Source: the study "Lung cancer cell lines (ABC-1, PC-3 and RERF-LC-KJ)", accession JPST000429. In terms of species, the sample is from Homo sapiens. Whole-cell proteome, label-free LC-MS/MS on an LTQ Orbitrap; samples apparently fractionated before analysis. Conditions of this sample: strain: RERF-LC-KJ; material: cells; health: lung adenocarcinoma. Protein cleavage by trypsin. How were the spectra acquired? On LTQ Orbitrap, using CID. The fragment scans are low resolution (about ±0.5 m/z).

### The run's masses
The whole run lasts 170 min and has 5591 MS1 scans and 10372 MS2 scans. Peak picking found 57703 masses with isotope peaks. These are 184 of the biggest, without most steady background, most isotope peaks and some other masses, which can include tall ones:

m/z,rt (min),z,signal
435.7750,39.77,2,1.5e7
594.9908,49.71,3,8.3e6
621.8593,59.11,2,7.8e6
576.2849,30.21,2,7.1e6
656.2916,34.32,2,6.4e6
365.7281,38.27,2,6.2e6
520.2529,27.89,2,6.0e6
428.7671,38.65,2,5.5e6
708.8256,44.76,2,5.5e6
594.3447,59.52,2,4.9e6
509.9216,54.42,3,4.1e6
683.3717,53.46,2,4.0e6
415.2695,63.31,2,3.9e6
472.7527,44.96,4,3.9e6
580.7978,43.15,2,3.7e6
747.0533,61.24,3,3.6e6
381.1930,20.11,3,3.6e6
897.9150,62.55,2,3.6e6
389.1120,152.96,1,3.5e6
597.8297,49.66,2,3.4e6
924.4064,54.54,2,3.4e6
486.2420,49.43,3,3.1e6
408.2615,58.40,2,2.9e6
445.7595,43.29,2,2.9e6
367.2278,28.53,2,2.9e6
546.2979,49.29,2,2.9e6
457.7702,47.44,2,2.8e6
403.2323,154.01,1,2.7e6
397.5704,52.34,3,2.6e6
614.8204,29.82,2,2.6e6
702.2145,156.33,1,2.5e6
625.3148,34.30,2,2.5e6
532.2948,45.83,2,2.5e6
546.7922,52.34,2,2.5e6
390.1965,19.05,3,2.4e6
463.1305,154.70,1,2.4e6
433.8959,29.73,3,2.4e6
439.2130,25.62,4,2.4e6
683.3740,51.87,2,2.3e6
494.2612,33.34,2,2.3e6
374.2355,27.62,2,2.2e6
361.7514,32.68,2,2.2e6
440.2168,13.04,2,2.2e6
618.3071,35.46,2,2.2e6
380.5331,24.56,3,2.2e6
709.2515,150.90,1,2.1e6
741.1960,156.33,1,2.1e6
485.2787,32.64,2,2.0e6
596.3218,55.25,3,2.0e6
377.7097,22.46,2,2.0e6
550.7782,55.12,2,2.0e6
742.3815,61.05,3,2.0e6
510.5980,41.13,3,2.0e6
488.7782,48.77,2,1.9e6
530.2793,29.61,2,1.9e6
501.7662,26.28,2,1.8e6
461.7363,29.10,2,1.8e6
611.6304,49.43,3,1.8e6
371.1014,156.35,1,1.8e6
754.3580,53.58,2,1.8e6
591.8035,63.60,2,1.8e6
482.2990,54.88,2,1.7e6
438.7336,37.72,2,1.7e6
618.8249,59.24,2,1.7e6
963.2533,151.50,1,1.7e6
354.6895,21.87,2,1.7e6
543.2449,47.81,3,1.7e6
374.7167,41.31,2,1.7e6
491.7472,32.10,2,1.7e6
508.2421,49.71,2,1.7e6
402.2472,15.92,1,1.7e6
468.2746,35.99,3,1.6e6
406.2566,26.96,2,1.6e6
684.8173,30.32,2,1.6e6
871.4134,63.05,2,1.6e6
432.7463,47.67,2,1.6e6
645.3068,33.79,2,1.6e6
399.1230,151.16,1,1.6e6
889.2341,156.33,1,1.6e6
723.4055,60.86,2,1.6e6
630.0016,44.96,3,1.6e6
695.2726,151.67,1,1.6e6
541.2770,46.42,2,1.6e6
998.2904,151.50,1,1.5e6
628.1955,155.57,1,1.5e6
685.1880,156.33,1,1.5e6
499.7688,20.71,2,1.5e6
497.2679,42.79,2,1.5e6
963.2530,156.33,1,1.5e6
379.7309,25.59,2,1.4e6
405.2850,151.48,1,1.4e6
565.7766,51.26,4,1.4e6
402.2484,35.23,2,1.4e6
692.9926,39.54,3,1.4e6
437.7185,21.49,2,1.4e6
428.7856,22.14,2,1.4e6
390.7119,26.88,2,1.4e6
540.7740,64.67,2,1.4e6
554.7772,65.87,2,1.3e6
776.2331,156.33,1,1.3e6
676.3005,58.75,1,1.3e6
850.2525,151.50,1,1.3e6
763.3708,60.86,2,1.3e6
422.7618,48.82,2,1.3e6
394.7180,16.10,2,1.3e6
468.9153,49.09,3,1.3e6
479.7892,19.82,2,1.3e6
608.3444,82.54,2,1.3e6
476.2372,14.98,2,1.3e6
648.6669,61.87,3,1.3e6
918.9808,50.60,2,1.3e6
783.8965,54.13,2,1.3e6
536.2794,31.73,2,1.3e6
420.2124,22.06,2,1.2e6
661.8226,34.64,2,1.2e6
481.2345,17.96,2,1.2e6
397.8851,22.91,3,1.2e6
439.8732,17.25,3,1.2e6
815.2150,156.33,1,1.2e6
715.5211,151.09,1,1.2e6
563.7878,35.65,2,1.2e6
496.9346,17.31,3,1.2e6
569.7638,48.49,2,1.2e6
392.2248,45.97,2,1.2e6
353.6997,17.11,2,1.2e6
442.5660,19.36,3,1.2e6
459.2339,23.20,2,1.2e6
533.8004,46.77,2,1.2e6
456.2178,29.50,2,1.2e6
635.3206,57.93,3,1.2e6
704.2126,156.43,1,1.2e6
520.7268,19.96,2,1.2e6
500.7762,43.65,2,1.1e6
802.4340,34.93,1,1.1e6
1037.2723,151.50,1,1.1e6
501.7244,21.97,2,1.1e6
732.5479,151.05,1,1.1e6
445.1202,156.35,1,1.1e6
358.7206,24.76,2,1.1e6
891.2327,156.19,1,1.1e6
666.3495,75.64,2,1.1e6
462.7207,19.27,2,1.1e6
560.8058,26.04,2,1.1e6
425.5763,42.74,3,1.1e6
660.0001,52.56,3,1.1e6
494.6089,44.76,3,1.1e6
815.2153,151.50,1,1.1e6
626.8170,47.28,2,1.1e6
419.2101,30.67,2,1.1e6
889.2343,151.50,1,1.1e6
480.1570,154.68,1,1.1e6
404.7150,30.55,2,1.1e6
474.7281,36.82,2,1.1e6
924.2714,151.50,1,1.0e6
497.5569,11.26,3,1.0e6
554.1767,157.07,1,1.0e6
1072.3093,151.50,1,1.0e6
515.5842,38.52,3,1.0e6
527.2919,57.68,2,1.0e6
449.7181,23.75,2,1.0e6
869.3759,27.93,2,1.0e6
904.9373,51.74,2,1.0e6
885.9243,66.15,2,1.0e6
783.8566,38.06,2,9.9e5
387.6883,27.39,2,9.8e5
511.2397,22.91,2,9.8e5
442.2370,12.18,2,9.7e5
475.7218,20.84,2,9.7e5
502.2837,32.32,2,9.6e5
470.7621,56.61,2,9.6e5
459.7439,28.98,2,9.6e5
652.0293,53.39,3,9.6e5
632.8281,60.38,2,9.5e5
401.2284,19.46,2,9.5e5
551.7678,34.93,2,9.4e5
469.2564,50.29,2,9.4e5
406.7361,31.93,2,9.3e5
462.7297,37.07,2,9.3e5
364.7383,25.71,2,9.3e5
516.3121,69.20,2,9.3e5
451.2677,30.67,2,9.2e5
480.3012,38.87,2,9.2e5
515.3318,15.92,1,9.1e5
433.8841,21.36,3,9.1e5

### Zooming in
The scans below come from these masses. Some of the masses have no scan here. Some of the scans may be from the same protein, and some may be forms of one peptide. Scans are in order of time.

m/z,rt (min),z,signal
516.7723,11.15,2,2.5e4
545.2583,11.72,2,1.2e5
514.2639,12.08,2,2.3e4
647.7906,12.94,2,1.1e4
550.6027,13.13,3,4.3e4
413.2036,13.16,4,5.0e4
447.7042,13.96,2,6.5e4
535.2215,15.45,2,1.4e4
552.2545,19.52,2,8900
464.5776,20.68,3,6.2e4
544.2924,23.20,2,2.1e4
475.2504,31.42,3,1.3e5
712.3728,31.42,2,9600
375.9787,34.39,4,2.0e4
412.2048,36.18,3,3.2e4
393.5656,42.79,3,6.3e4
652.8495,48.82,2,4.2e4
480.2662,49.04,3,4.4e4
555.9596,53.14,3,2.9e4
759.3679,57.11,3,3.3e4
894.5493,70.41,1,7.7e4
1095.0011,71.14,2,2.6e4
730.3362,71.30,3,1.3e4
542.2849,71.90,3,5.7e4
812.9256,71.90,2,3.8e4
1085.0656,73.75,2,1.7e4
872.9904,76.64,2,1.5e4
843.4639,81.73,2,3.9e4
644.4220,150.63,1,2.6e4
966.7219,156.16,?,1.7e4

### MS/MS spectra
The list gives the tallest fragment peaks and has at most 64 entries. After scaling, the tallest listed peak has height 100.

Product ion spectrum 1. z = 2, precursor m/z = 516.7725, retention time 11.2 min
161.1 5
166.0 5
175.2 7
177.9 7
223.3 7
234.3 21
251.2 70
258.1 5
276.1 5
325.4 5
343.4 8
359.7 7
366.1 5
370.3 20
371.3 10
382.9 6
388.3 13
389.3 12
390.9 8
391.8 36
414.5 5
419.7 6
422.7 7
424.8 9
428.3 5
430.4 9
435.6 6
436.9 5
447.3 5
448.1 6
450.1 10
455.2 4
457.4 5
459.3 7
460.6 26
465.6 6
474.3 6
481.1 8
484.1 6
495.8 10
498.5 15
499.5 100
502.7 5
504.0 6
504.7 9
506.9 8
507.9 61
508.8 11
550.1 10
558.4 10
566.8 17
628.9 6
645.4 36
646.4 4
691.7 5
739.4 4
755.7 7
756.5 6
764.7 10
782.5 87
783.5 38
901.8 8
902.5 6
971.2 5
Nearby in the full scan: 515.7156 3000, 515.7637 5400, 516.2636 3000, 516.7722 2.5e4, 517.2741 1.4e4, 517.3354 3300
Assignments: 175.2: y1 +R, 343.4: y3 +PA, 430.4: y4 +S, 558.4: y5 +Q, 645.4: y6 +S, 782.5: y7 +H, 391.8: y7++, 460.6: y8++ +H, 251.2: b2 +LH, 388.3: b3 +H, 325.4: y3-H2O, 902.5: y8-NH3, 370.3: b3-H2O, 457.4: b4-H2O, 223.3: a2, 507.9: prec-H2O++, 646.4: y6 iso1, 783.5: y7 iso1
Top hit: LHHSQSPAR - 99%

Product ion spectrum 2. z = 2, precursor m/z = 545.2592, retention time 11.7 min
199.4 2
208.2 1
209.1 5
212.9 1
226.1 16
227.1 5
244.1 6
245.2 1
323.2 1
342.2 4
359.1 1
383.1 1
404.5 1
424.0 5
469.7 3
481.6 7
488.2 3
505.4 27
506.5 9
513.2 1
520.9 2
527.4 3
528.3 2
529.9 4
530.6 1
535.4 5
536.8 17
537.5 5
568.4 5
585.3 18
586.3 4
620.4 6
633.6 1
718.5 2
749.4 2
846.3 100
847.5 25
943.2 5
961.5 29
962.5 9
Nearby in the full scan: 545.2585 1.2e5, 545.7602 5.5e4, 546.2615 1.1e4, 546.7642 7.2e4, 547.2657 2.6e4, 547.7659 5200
Assignments: 505.4: y5, 620.4: y6 +D, 749.4: y7 +E, 846.3: y8 +P, 424.0: y8++, 961.5: y9 +D, 481.6: y9++, 244.1: b2 +KD, 585.3: b5 +PED, 488.2: y5-NH3, 226.1: b2-H2O, 568.4: b5-NH3, 506.5: y5 iso1, 586.3: b5 iso1, 847.5: y8 iso1, 962.5: y9 iso1
Top hit: KDPEDTGAEK - 99%

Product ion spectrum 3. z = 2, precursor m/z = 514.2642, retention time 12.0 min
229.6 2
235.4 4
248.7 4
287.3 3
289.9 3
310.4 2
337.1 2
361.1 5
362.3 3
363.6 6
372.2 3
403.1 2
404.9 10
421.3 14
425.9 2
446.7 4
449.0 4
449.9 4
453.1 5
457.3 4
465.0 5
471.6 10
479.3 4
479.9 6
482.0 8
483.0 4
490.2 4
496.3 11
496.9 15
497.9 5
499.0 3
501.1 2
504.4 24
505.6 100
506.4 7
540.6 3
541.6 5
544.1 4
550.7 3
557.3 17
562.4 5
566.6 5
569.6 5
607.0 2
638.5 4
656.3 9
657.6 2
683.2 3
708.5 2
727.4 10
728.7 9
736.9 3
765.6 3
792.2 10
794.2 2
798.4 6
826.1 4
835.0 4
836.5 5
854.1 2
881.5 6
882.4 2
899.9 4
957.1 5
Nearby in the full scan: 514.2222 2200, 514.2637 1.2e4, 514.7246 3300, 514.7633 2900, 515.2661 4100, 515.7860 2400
Assignments: 557.3: y5, 656.3: y6 +V, 727.4: y7 +A, 798.4: y8 +A, 372.2: b5, 505.6: prec-H2O++
Top hit: AGTAAVGHTDK - 99%

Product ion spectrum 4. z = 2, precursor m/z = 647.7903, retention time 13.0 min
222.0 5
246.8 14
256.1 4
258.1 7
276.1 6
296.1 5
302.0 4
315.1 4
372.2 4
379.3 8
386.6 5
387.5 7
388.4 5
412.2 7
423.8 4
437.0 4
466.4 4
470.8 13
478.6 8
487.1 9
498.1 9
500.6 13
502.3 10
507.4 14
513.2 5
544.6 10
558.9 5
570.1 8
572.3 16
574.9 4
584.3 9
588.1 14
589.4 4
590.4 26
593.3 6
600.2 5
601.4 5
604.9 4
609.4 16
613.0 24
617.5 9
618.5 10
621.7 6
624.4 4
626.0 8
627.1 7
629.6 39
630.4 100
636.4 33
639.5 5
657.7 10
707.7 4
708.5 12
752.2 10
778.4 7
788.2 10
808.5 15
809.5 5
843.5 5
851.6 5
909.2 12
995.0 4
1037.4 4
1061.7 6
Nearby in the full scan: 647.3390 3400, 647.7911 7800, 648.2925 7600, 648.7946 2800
Assignments: 379.3: y3 +GM(ox)R, 507.4: y4 +Q, 636.4: y5 +E, 808.5: y7 +TA, 909.2: y8 +T, 1037.4: y9 +Q, 258.1: b3 +AAD, 487.1: b5 +QT, 588.1: b6 +T, 788.2: b8 +AE, 570.1: b6-H2O, 809.5: y7 iso1
Top hit: AADQTTAEQGM(ox)R - 99%

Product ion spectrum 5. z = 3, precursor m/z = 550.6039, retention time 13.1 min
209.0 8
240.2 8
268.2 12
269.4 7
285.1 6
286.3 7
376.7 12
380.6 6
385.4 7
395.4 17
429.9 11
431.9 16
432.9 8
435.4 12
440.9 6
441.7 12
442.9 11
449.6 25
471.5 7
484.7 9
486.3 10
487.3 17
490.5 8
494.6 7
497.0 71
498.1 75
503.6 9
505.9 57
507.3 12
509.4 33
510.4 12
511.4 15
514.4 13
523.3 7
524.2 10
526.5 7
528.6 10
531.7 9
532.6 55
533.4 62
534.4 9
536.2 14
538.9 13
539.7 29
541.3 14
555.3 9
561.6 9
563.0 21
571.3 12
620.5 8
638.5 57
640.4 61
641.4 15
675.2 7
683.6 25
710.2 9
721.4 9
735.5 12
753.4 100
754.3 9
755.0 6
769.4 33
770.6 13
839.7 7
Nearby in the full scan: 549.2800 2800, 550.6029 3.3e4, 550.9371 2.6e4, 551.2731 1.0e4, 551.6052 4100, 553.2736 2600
Assignments: 395.4: y3 +YGR, 509.4: y4 +N, 638.5: y5 +E, 753.4: y6 +D, 505.9: y8++ +EK, 683.6: y11++ +PEE, 285.1: b2 +KR, 511.4: b4 +PE, 640.4: b5 +E, 769.4: b6 +E, 385.4: b6++, 449.6: b7++ +K, 571.3: b9++ +DE, 710.2: b11++ +NY, 268.2: b2-NH3, 510.4: y4 iso1, 641.4: b5 iso1, 754.3: y6 iso1, 770.6: b6 iso1
Top hit: KRPEEEKDENYGR - 99%

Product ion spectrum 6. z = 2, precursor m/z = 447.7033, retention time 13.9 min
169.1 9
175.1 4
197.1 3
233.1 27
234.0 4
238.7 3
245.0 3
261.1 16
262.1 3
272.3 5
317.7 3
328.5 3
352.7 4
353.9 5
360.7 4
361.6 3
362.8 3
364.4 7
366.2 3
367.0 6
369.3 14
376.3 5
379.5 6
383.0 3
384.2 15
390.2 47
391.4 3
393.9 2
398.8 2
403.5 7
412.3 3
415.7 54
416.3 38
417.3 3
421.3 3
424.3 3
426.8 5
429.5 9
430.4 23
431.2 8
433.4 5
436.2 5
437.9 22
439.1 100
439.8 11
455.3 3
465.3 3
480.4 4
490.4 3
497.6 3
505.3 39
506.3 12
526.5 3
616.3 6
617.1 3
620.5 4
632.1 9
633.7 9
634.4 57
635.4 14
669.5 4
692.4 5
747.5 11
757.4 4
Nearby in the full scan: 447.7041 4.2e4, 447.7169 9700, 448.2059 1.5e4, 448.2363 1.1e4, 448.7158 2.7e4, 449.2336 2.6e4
Assignments: 505.3: y4, 634.4: y5 +E, 747.5: y6 +L, 261.1: b2 +M(ox)L, 616.3: y5-H2O, 233.1: a2, 390.2: y3 or b3, 439.1: prec-H2O++, 506.3: y4 iso1, 635.4: y5 iso1
Top hit: M(ox)LEDSQR - 98%

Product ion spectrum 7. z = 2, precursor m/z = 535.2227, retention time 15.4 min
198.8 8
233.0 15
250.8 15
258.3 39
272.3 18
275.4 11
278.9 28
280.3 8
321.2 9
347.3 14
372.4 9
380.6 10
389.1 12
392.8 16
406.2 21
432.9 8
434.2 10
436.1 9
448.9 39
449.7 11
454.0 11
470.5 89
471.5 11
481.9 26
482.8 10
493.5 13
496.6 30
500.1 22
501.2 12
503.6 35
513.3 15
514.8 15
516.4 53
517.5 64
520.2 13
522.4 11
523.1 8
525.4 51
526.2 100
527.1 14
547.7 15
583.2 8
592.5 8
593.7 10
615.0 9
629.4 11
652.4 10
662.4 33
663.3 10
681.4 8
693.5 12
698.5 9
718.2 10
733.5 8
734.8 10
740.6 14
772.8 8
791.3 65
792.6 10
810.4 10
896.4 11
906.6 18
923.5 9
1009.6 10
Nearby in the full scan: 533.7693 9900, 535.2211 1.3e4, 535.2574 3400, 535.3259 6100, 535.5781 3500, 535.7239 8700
Assignments: 662.4: y6, 791.3: y7 +E, 906.6: y8 +D, 454.0: y8++, 652.4: b5, 923.5: b8 +EAA, 272.3: y3-NH3, 526.2: prec-H2O++, 663.3: y6 iso1
Top hit: YDEDEEAAK - 99%

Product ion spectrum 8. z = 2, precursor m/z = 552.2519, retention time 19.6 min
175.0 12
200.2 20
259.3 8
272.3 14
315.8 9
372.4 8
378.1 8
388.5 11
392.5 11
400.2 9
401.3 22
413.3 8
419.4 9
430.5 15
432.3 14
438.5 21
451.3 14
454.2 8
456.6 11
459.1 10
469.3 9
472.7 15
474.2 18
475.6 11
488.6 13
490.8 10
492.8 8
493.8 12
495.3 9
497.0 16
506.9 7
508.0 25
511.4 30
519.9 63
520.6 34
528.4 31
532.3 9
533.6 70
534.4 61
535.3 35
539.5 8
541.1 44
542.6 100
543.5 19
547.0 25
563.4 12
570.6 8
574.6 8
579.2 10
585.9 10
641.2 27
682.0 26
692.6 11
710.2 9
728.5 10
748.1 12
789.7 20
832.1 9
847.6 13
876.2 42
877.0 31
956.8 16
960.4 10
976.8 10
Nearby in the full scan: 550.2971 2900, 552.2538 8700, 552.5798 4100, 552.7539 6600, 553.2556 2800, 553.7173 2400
Assignments: 272.3: y2 +PR, 401.3: y3 +E, 876.2: y8, 430.5: b4, 413.3: b4-NH3, 200.2: a2
Top hit: NLSDSGEEPR - 90%

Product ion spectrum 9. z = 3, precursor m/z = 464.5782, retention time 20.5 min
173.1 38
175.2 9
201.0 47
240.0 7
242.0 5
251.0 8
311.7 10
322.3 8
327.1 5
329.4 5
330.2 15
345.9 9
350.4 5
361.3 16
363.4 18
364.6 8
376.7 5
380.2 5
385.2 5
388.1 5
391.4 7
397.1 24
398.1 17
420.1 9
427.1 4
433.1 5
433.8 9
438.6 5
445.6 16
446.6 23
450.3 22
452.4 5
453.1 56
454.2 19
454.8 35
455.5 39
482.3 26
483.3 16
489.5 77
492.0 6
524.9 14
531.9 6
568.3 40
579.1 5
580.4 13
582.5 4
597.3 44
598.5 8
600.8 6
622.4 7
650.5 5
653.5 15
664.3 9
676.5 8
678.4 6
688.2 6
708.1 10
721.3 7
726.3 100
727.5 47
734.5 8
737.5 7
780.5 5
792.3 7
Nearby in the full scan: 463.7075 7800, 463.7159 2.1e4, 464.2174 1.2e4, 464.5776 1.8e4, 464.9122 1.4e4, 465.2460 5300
Assignments: 175.2: y1 +R, 582.5: y5, 653.5: y6 +A, 376.7: y7++ +V, 489.5: y9++ +PQ, 524.9: y10++ +A, 568.3: y11++ +S, 455.5: b9++, 311.7: b6-H2O++, 361.3: b7-H2O++, 397.1: b4-H2O or b8-H2O++
Top hit: QQSAPQVAVNGHR - 99%

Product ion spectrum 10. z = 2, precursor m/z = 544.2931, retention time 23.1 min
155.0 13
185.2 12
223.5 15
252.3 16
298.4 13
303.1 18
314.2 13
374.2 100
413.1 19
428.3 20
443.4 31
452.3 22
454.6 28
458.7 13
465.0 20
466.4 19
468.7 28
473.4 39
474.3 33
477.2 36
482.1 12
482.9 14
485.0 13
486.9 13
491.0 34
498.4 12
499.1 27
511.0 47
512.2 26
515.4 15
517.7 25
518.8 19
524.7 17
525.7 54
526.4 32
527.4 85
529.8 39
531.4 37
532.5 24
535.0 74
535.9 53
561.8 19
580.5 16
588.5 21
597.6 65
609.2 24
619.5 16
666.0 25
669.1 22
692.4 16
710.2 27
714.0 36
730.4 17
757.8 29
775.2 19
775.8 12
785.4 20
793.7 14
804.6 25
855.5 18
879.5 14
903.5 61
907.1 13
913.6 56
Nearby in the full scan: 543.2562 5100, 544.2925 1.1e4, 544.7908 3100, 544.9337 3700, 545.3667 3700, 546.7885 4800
Assignments: 303.1: y2 +QR, 374.2: y3 +A, 473.4: y4 +V, 903.5: y8, 452.3: y8++, 185.2: b2 +IA, 314.2: b3 +E, 443.4: b4 +E, 785.4: b8, 913.6: b9 +Q, 535.0: prec-H2O++
Top hit: IAEETAVAQR - 99%

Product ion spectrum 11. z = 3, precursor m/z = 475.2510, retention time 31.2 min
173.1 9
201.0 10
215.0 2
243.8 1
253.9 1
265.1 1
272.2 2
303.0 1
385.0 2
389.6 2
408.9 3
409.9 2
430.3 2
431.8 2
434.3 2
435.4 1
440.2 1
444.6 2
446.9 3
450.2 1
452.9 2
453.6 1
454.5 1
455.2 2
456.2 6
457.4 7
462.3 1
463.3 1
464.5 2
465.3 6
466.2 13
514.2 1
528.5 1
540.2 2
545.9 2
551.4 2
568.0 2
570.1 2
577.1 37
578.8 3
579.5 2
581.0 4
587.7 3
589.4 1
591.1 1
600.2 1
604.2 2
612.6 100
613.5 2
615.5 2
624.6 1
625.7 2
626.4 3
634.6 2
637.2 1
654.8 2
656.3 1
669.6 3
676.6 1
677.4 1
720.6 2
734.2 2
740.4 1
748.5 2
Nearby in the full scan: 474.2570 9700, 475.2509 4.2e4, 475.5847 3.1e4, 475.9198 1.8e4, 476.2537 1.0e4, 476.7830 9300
Assignments: 626.4: y10++, 173.1: b2 +TA, 577.1: y9++ or b10++
Top hit: TAVDTVFRFDPR - 90%

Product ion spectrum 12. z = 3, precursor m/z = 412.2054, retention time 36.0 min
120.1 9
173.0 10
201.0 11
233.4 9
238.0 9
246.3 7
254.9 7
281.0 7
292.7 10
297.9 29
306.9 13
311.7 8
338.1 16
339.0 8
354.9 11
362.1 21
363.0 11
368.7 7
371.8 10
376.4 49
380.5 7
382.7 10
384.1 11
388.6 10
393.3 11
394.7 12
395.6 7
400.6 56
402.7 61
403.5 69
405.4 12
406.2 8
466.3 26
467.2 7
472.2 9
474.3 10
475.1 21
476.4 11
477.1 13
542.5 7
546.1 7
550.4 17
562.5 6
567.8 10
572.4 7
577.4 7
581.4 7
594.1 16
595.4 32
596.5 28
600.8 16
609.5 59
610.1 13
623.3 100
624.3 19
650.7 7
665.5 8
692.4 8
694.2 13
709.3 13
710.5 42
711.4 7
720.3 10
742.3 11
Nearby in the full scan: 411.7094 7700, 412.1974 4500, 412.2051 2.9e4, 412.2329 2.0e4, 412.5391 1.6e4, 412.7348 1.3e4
Assignments: 466.3: y3 +YRK, 595.4: y4 +E, 709.3: y5 +N, 472.2: y7++ +SF, 577.4: y4-H2O, 692.4: y5-NH3, 362.1: b3-NH3, 254.9: b4-H2O++, 311.7: b5-H2O++, 376.4: b6-H2O++, 120.1: immonium F, 467.2: y3 iso1
Top hit: YQSFNEYRK - 45%; alternatively QNHLFEQYR - 30%
More than one sequence is compatible with the scan.

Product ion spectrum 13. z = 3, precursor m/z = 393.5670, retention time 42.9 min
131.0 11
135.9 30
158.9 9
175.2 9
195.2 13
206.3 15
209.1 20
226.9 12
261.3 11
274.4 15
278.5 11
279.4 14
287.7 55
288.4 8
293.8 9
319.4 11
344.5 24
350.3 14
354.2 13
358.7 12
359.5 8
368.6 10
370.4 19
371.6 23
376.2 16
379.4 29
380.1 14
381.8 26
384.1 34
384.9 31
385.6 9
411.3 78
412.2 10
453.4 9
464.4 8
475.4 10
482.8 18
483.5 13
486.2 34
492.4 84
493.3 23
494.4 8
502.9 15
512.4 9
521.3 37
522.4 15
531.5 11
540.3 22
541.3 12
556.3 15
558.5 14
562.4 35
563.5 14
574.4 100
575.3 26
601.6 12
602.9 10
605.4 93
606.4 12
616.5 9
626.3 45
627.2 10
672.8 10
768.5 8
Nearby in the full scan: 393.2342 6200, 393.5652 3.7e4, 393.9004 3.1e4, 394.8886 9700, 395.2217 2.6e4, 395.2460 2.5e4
Assignments: 175.2: y1 +R, 274.4: y2 +V, 411.3: y3 +H, 558.5: y4 +F, 768.5: b6, 453.4: b7++ +H, 502.9: b8++ +V, 412.2: y3 iso1
Top hit: ELKHIFHVR - 95%

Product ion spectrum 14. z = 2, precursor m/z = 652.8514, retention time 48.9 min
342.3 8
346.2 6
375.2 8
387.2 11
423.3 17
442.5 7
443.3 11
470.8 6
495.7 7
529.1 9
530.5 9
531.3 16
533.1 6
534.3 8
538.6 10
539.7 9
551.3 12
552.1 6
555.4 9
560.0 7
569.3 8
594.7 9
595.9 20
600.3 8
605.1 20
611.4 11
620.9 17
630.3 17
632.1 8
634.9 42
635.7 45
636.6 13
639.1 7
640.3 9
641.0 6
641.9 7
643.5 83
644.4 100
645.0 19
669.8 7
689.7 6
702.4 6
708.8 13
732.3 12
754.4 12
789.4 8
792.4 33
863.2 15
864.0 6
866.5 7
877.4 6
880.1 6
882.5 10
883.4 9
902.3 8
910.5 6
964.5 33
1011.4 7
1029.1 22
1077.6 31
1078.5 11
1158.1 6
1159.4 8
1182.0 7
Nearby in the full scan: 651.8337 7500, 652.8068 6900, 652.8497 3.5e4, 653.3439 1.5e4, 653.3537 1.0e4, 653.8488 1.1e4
Assignments: 423.3: y3 +EM(ox)K, 551.3: y4 +Q, 792.4: y6 +QL, 964.5: y8 +TA, 1077.6: y9 +L, 595.9: y10++ +I, 754.4: b7, 882.5: b8 +Q, 1011.4: b9 +E, 534.3: y4-NH3, 643.5: prec-H2O++, 1078.5: y9 iso1
Top hit: NILTAQLQEM(ox)K - 99%

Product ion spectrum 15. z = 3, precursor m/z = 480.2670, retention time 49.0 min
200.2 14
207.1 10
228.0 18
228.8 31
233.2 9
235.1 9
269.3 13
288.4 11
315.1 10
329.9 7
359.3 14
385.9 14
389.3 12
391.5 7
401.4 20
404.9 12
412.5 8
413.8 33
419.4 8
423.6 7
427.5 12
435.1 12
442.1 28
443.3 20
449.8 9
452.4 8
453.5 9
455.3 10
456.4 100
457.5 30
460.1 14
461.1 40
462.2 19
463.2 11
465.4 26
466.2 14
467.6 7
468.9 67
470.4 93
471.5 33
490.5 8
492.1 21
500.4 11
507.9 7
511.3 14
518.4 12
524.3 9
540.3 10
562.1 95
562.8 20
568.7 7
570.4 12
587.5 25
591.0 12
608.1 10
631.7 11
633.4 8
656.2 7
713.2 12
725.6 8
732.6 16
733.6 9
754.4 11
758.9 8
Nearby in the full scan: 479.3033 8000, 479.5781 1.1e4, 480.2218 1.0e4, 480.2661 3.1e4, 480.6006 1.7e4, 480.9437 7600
Assignments: nothing assigned
Top hit: unidentified

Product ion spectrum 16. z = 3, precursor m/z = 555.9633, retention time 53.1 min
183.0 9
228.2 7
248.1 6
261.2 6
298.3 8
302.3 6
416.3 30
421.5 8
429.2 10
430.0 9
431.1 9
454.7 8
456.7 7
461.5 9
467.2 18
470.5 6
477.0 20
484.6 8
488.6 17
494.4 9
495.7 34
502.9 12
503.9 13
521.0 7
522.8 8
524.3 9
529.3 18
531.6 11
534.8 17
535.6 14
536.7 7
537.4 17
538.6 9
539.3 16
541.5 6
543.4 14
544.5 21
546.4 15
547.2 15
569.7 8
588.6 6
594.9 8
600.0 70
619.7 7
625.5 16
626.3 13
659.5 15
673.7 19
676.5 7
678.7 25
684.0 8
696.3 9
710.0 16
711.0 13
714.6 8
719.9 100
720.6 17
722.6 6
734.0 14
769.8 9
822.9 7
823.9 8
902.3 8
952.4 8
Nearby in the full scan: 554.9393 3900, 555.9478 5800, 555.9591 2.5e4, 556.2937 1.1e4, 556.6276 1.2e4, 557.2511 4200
Assignments: 248.1: y2 +TK, 416.3: y4 +PA, 529.3: y5 +L, 676.5: y6 +F, 952.4: y8 +EM(ox), 477.0: y8++, 719.9: y12++, 769.8: y13++ +V, 228.2: b2 +KV, 714.6: b6, 495.7: b8++ +EM(ox), 710.0: b12++, 659.5: y6-NH3
Top hit: KVPELM(ox)EM(ox)FLPATK - 99%

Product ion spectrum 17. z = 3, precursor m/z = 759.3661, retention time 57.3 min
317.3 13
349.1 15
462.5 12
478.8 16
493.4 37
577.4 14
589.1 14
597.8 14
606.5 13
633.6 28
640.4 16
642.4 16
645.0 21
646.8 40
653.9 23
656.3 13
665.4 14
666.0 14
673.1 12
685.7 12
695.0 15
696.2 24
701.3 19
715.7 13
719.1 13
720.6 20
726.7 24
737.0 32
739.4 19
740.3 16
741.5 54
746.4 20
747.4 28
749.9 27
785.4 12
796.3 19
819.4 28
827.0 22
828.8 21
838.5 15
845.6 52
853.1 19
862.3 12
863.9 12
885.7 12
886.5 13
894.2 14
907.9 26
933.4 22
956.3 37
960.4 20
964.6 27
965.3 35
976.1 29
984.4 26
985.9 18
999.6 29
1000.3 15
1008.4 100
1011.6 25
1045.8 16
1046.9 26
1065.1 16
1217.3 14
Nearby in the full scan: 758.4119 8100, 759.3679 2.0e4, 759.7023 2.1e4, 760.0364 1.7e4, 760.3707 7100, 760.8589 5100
Assignments: 349.1: y3 +SSR, 1011.6: y9, 646.8: y12++ +PLA, 853.1: y15++ +HQF, 984.4: b8, 597.8: b10++ +PL, 633.6: b11++ +A, 907.9: b16++, 964.6: b17++ +L, 720.6: y13++ or b13++, 819.4: y7-H2O or b7-H2O, 1008.4: y18++ or b18++
Top hit: NM(ox)PVNHQFPLASSM(ox)DLLSSR - 90%

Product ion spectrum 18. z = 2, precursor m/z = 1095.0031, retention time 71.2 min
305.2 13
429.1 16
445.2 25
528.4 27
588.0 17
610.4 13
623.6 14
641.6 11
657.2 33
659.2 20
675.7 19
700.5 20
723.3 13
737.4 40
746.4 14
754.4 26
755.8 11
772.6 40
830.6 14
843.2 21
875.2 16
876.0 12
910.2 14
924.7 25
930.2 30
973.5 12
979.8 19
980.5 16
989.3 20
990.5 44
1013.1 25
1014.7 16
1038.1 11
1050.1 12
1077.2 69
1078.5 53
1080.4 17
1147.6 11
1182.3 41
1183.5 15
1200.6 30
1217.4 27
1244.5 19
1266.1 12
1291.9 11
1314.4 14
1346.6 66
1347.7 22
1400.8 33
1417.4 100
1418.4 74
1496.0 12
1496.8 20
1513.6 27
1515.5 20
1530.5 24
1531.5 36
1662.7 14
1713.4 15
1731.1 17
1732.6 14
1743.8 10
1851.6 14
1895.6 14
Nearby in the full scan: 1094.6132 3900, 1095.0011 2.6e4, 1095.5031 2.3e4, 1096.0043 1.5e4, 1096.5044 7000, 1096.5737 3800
Assignments: 528.4: y4, 875.2: y7 +SIM(ox), 989.3: y8 +N, 1217.4: y10 +NN, 1346.6: y11 +E, 1417.4: y12 +A, 1530.5: y13 +I, 1743.8: y16 +AAA, 588.0: b6, 659.2: b7 +A, 772.6: b8 +I, 843.2: b9 +A, 1314.4: b13, 1895.6: b18, 657.2: y5-H2O, 1513.6: y13-NH3, 429.1: b4-NH3, 754.4: b8-H2O, 1200.6: b12 or y10-NH3, 1347.7: y11 iso1, 1418.4: y12 iso1
Top hit: DDSQAAAIAENNNSIM(ox)SFFK - 99%

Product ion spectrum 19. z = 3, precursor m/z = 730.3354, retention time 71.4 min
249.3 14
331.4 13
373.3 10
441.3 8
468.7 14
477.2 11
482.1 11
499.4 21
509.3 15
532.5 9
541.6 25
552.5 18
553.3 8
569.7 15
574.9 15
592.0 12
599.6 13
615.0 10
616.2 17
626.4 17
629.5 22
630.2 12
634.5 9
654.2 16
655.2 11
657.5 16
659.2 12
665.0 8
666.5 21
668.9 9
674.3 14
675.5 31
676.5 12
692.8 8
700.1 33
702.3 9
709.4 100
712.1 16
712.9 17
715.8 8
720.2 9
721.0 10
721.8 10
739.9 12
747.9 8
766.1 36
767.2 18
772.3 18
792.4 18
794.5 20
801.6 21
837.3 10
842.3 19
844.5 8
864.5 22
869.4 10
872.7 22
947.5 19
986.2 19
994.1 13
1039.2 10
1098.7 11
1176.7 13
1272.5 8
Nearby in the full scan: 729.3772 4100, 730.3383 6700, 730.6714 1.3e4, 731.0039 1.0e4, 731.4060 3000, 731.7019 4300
Assignments: 441.3: y3 +FFK, 675.5: y5 +M(ox)S, 552.5: y9++, 709.4: y12++ +AEN, 766.1: y13++ +I, 801.6: y14++ +A, 837.3: y15++ +A, 872.7: y16++ +A, 659.2: b7, 772.3: b8 +I, 676.5: y5 iso1
Top hit: DDSQAAAIAENNNSIM(ox)SFFK - 90%

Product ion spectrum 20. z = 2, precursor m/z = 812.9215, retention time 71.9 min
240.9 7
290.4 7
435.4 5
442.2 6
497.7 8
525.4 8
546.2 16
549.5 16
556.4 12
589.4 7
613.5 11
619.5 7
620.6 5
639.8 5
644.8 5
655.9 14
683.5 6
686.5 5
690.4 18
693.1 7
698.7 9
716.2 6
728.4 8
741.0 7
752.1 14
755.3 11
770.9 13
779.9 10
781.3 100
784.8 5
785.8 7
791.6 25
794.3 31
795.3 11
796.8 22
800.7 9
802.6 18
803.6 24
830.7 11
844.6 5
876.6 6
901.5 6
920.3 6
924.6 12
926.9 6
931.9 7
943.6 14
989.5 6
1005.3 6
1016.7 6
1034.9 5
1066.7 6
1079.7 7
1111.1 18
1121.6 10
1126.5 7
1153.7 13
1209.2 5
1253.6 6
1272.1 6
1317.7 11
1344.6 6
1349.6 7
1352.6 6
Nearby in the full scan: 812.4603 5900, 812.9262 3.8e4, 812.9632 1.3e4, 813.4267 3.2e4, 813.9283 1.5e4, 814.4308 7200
Assignments: 435.4: y3 +M(ox)LR, 683.5: y5 +FT, 943.6: y7 +FL, 1317.7: y10 +LM(ox)N, 290.4: b3-H2O, 924.6: b8-H2O
Top hit: HAVLM(ox)NFLFTM(ox)LR - 90%

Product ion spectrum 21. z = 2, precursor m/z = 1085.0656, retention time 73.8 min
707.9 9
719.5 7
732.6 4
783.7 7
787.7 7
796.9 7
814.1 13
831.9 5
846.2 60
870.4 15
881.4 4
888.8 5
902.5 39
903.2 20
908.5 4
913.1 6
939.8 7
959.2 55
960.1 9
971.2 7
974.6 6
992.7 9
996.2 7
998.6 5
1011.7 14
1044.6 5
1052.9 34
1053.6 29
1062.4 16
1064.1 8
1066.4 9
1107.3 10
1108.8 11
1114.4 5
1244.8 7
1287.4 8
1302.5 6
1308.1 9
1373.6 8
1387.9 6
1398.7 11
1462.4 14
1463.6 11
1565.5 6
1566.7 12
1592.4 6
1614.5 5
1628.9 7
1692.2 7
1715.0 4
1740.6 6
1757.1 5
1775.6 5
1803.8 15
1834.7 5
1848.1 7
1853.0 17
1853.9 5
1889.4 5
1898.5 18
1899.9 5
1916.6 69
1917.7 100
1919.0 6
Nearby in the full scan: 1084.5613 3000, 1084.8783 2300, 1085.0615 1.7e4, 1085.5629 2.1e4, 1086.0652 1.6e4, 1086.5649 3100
Assignments: nothing assigned
Top hit: not identified

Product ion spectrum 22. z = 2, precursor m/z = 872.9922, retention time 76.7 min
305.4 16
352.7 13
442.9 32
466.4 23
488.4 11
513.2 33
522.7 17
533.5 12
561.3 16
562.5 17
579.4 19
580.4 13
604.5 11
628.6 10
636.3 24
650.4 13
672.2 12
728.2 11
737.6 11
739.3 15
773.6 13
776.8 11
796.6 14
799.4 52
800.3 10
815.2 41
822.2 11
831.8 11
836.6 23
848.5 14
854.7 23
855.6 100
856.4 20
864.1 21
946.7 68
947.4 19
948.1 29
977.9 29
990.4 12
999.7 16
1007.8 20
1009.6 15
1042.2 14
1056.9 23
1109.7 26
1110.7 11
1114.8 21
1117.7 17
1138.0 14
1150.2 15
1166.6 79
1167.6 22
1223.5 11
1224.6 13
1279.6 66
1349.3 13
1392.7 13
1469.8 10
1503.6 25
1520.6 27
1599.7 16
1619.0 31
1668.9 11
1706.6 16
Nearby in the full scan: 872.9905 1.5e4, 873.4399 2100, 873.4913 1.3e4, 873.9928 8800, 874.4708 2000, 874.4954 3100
Assignments: 946.7: y8, 1109.7: y9 +Y, 1166.6: y10 +G, 1279.6: y11 +I, 1392.7: y12 +L, 1520.6: y13 +Q, 466.4: b4, 579.4: b5 +I, 636.3: b6 +G, 799.4: b7 +Y, 1009.6: b9 +PI, 1223.5: b11 +TL, 1469.8: b13 +FV, 561.3: b5-H2O, 864.1: prec-H2O++, 800.3: b7 iso1, 1110.7: y9 iso1, 1167.6: y10 iso1
Top hit: HSQLIGYPITLFVEK - 99%

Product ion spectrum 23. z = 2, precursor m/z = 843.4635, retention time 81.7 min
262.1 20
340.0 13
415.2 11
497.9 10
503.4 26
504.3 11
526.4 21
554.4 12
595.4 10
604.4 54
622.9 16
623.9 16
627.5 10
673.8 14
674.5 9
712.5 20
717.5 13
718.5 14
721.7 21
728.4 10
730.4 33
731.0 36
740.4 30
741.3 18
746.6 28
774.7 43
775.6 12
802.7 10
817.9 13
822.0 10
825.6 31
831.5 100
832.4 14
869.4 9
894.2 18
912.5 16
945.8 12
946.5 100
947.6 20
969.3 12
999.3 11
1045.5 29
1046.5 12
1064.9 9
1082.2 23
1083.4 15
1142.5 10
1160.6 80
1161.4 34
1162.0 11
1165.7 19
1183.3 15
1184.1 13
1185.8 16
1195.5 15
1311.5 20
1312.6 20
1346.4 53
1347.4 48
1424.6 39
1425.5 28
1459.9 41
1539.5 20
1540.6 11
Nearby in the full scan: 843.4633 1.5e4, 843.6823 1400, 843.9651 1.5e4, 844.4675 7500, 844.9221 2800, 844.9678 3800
Assignments: 262.1: y2 +DK, 503.4: y4 +KL, 969.3: y8, 1082.2: y9 +I, 604.4: b5, 717.5: b6 +I, 1311.5: b11, 1424.6: b12 +L, 1539.5: b13 +D, 504.3: y4 iso1, 1083.4: y9 iso1, 1312.6: b11 iso1, 1425.5: b12 iso1, 1540.6: b13 iso1
Top hit: YQALKIHAEEKLDK - 90%

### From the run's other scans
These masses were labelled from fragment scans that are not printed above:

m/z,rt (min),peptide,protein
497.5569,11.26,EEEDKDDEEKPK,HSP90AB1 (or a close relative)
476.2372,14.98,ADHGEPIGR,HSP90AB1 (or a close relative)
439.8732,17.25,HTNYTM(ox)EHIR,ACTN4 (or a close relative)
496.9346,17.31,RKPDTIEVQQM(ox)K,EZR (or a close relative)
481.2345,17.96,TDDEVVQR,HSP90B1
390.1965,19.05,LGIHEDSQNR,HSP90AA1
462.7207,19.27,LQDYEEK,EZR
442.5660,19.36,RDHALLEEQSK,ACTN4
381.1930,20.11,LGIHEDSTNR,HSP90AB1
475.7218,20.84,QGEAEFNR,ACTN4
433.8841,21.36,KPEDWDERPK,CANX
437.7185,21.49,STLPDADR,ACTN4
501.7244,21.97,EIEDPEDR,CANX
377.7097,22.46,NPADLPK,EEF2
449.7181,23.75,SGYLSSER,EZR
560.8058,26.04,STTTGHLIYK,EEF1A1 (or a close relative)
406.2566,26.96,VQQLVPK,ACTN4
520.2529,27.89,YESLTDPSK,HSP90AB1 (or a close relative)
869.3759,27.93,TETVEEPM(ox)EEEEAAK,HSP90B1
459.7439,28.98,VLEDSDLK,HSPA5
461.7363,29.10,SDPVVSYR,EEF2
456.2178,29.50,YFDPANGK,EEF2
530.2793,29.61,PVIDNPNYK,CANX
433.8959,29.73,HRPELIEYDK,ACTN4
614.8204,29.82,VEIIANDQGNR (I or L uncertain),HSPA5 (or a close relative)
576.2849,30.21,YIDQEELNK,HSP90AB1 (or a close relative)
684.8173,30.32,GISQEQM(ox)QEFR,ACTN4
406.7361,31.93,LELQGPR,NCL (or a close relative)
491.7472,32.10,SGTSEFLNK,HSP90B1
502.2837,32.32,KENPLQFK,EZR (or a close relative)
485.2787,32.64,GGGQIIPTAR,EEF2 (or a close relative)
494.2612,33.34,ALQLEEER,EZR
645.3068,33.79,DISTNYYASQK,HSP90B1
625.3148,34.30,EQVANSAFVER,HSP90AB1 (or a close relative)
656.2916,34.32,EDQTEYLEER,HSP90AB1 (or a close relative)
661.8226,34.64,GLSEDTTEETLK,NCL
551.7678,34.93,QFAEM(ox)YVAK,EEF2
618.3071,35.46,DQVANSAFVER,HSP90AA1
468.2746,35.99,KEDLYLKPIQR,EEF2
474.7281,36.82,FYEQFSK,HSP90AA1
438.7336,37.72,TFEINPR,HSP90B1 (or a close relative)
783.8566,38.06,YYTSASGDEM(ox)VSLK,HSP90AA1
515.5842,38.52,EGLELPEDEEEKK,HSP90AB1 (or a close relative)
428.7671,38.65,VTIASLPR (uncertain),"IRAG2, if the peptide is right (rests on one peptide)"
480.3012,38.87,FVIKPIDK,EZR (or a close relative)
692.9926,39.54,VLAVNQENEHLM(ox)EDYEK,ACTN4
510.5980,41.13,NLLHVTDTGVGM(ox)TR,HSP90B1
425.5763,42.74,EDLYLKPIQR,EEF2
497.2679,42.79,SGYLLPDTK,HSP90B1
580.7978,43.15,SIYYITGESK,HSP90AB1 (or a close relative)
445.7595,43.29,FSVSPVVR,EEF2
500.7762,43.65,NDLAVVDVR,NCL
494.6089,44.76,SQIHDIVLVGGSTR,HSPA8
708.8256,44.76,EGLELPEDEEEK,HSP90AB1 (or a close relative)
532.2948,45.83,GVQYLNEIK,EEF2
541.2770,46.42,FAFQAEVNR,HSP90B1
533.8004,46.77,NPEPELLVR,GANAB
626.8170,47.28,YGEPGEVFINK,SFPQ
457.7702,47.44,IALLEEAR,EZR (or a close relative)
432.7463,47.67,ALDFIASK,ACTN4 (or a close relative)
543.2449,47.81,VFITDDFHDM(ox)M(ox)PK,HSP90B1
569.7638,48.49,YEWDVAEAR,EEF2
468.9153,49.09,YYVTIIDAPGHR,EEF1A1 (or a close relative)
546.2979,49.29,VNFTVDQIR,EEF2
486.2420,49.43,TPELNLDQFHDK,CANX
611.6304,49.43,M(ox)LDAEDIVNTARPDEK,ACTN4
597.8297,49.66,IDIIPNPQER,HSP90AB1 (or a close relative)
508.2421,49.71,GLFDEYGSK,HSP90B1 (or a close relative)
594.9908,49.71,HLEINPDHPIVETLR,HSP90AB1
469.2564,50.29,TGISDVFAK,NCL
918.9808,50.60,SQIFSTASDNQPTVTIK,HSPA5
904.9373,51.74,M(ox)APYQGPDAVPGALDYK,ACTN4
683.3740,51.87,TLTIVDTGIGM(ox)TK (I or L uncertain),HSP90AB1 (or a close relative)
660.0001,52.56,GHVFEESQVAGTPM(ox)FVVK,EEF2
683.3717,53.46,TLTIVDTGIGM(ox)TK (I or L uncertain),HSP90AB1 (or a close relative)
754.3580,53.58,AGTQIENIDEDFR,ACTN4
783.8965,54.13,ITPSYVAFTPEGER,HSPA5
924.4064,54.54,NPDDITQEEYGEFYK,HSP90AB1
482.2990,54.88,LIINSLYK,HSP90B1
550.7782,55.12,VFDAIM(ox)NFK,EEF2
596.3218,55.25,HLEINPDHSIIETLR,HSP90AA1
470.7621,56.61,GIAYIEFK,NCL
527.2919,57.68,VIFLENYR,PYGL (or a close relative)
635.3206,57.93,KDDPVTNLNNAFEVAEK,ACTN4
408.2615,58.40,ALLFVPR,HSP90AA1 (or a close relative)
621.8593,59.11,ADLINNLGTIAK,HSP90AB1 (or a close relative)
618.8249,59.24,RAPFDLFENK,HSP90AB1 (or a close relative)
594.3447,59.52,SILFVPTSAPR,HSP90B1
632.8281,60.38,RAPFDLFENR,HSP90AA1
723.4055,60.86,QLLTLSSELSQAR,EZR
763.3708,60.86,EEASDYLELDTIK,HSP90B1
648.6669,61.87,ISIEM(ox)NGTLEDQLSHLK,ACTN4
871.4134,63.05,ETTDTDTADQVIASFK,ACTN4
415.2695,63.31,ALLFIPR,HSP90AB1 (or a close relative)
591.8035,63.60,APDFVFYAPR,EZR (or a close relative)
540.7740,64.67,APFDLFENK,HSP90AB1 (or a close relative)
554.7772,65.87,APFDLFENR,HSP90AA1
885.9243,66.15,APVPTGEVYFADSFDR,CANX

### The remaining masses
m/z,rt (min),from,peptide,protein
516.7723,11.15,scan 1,LHHSQSPAR,EPS8L1
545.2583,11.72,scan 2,KDPEDTGAEK,BCAS1
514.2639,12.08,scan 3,AGTAAVGHTDK,PDXDC1 (or a close relative)
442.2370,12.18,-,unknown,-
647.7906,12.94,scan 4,AADQTTAEQGM(ox)R,GOLGA1
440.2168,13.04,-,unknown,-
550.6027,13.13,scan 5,KRPEEEKDENYGR,SCEL
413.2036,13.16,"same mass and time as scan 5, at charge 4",KRPEEEKDENYGR,SCEL
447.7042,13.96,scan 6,M(ox)LEDSQR,PDXDC1 (or a close relative)
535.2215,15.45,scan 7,YDEDEEAAK,GYS1
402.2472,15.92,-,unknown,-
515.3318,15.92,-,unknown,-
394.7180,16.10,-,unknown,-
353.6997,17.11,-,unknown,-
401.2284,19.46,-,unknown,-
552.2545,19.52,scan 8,NLSDSGEEPR,RANBP3
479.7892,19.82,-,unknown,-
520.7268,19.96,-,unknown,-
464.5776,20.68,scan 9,QQSAPQVAVNGHR,EPS8L1
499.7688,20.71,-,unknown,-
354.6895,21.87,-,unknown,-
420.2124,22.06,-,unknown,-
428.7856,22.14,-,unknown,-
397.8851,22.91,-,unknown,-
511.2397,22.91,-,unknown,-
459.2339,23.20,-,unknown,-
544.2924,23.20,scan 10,IAEETAVAQR,GOLGA1
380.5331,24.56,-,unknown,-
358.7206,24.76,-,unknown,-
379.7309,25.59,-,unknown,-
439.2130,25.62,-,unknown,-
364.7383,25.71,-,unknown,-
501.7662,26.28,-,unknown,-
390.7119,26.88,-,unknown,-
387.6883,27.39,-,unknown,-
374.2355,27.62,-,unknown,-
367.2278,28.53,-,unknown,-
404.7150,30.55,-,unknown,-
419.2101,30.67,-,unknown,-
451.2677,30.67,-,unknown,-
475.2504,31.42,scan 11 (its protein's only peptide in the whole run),TAVDTVFRFDPR,KLHL9 (or a close relative) (rests on one peptide)
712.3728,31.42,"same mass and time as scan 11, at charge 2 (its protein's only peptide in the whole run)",TAVDTVFRFDPR,KLHL9 (or a close relative) (rests on one peptide)
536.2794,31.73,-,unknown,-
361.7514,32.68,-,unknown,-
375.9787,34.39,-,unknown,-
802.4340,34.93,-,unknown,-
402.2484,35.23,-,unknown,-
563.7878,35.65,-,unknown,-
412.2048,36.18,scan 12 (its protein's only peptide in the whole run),YQSFNEYRK (only a guess),"PTGS2, if the peptide is right (rests on one peptide)"
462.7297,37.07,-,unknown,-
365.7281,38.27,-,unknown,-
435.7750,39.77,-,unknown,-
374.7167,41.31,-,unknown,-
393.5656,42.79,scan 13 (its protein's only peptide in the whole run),ELKHIFHVR,DDX31 (rests on one peptide)
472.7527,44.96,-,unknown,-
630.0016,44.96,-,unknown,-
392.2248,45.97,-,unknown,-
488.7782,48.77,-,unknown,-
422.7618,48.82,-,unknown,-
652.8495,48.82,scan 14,NILTAQLQEM(ox)K,GOLGA1
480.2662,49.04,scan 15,unknown,-
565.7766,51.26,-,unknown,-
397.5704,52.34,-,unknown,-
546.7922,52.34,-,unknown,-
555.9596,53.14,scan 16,KVPELM(ox)EM(ox)FLPATK,AP1G1
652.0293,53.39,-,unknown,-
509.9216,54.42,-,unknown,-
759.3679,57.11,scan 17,NM(ox)PVNHQFPLASSM(ox)DLLSSR,BCAR3
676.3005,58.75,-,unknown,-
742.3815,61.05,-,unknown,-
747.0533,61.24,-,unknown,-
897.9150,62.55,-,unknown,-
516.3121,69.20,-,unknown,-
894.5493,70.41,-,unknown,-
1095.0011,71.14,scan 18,DDSQAAAIAENNNSIM(ox)SFFK,BCAS1
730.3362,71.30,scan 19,DDSQAAAIAENNNSIM(ox)SFFK,BCAS1
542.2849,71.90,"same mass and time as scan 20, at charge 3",HAVLM(ox)NFLFTM(ox)LR,COPG1
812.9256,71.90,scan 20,HAVLM(ox)NFLFTM(ox)LR,COPG1
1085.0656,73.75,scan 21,unknown,-
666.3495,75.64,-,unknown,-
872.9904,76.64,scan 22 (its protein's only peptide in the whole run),HSQLIGYPITLFVEK,HSP90AA2P (rests on one peptide)
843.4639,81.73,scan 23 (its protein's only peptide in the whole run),YQALKIHAEEKLDK,TACC1 (rests on one peptide)
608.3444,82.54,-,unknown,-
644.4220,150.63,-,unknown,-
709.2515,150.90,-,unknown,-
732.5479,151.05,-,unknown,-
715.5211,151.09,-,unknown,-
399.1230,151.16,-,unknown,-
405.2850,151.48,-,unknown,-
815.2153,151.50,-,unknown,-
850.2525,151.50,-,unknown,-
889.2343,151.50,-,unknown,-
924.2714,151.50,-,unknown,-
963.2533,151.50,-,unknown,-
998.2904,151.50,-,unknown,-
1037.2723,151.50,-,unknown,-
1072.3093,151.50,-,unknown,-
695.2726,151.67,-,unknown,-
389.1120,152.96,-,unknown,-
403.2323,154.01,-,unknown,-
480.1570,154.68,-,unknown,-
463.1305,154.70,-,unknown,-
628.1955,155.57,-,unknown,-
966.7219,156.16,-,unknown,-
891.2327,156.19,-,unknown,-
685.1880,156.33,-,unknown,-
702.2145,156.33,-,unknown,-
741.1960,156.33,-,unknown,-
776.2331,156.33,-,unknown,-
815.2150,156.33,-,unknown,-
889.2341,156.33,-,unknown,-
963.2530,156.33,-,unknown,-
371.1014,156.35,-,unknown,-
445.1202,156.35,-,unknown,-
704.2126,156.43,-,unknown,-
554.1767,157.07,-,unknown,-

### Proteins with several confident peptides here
- Scans 1 and 9: 2 peptides of Epidermal growth factor receptor kinase substrate 8-like protein 1 (EPS8L1, Q8TE68). These scans cover residues 452-464 and 540-548 of its 723 residues.
- Scans 2, 18 and 19: 2 peptides of Breast carcinoma-amplified sequence 1 (BCAS1, O75363). These scans cover residues 273-292 and 304-313 of its 584 residues.
- Scans 3 and 6: 2 peptides of Pyridoxal-dependent decarboxylase domain-containing protein 1 (PDXDC1, Q6P996). These scans cover residues 26-32 and 242-252 of its 788 residues. Each could also come from a close relative.
- Scans 4, 10 and 14: 3 peptides of Golgin subfamily A member 1 (GOLGA1, Q92805). These scans cover residues 9-18, 147-157 and 427-438 of its 767 residues.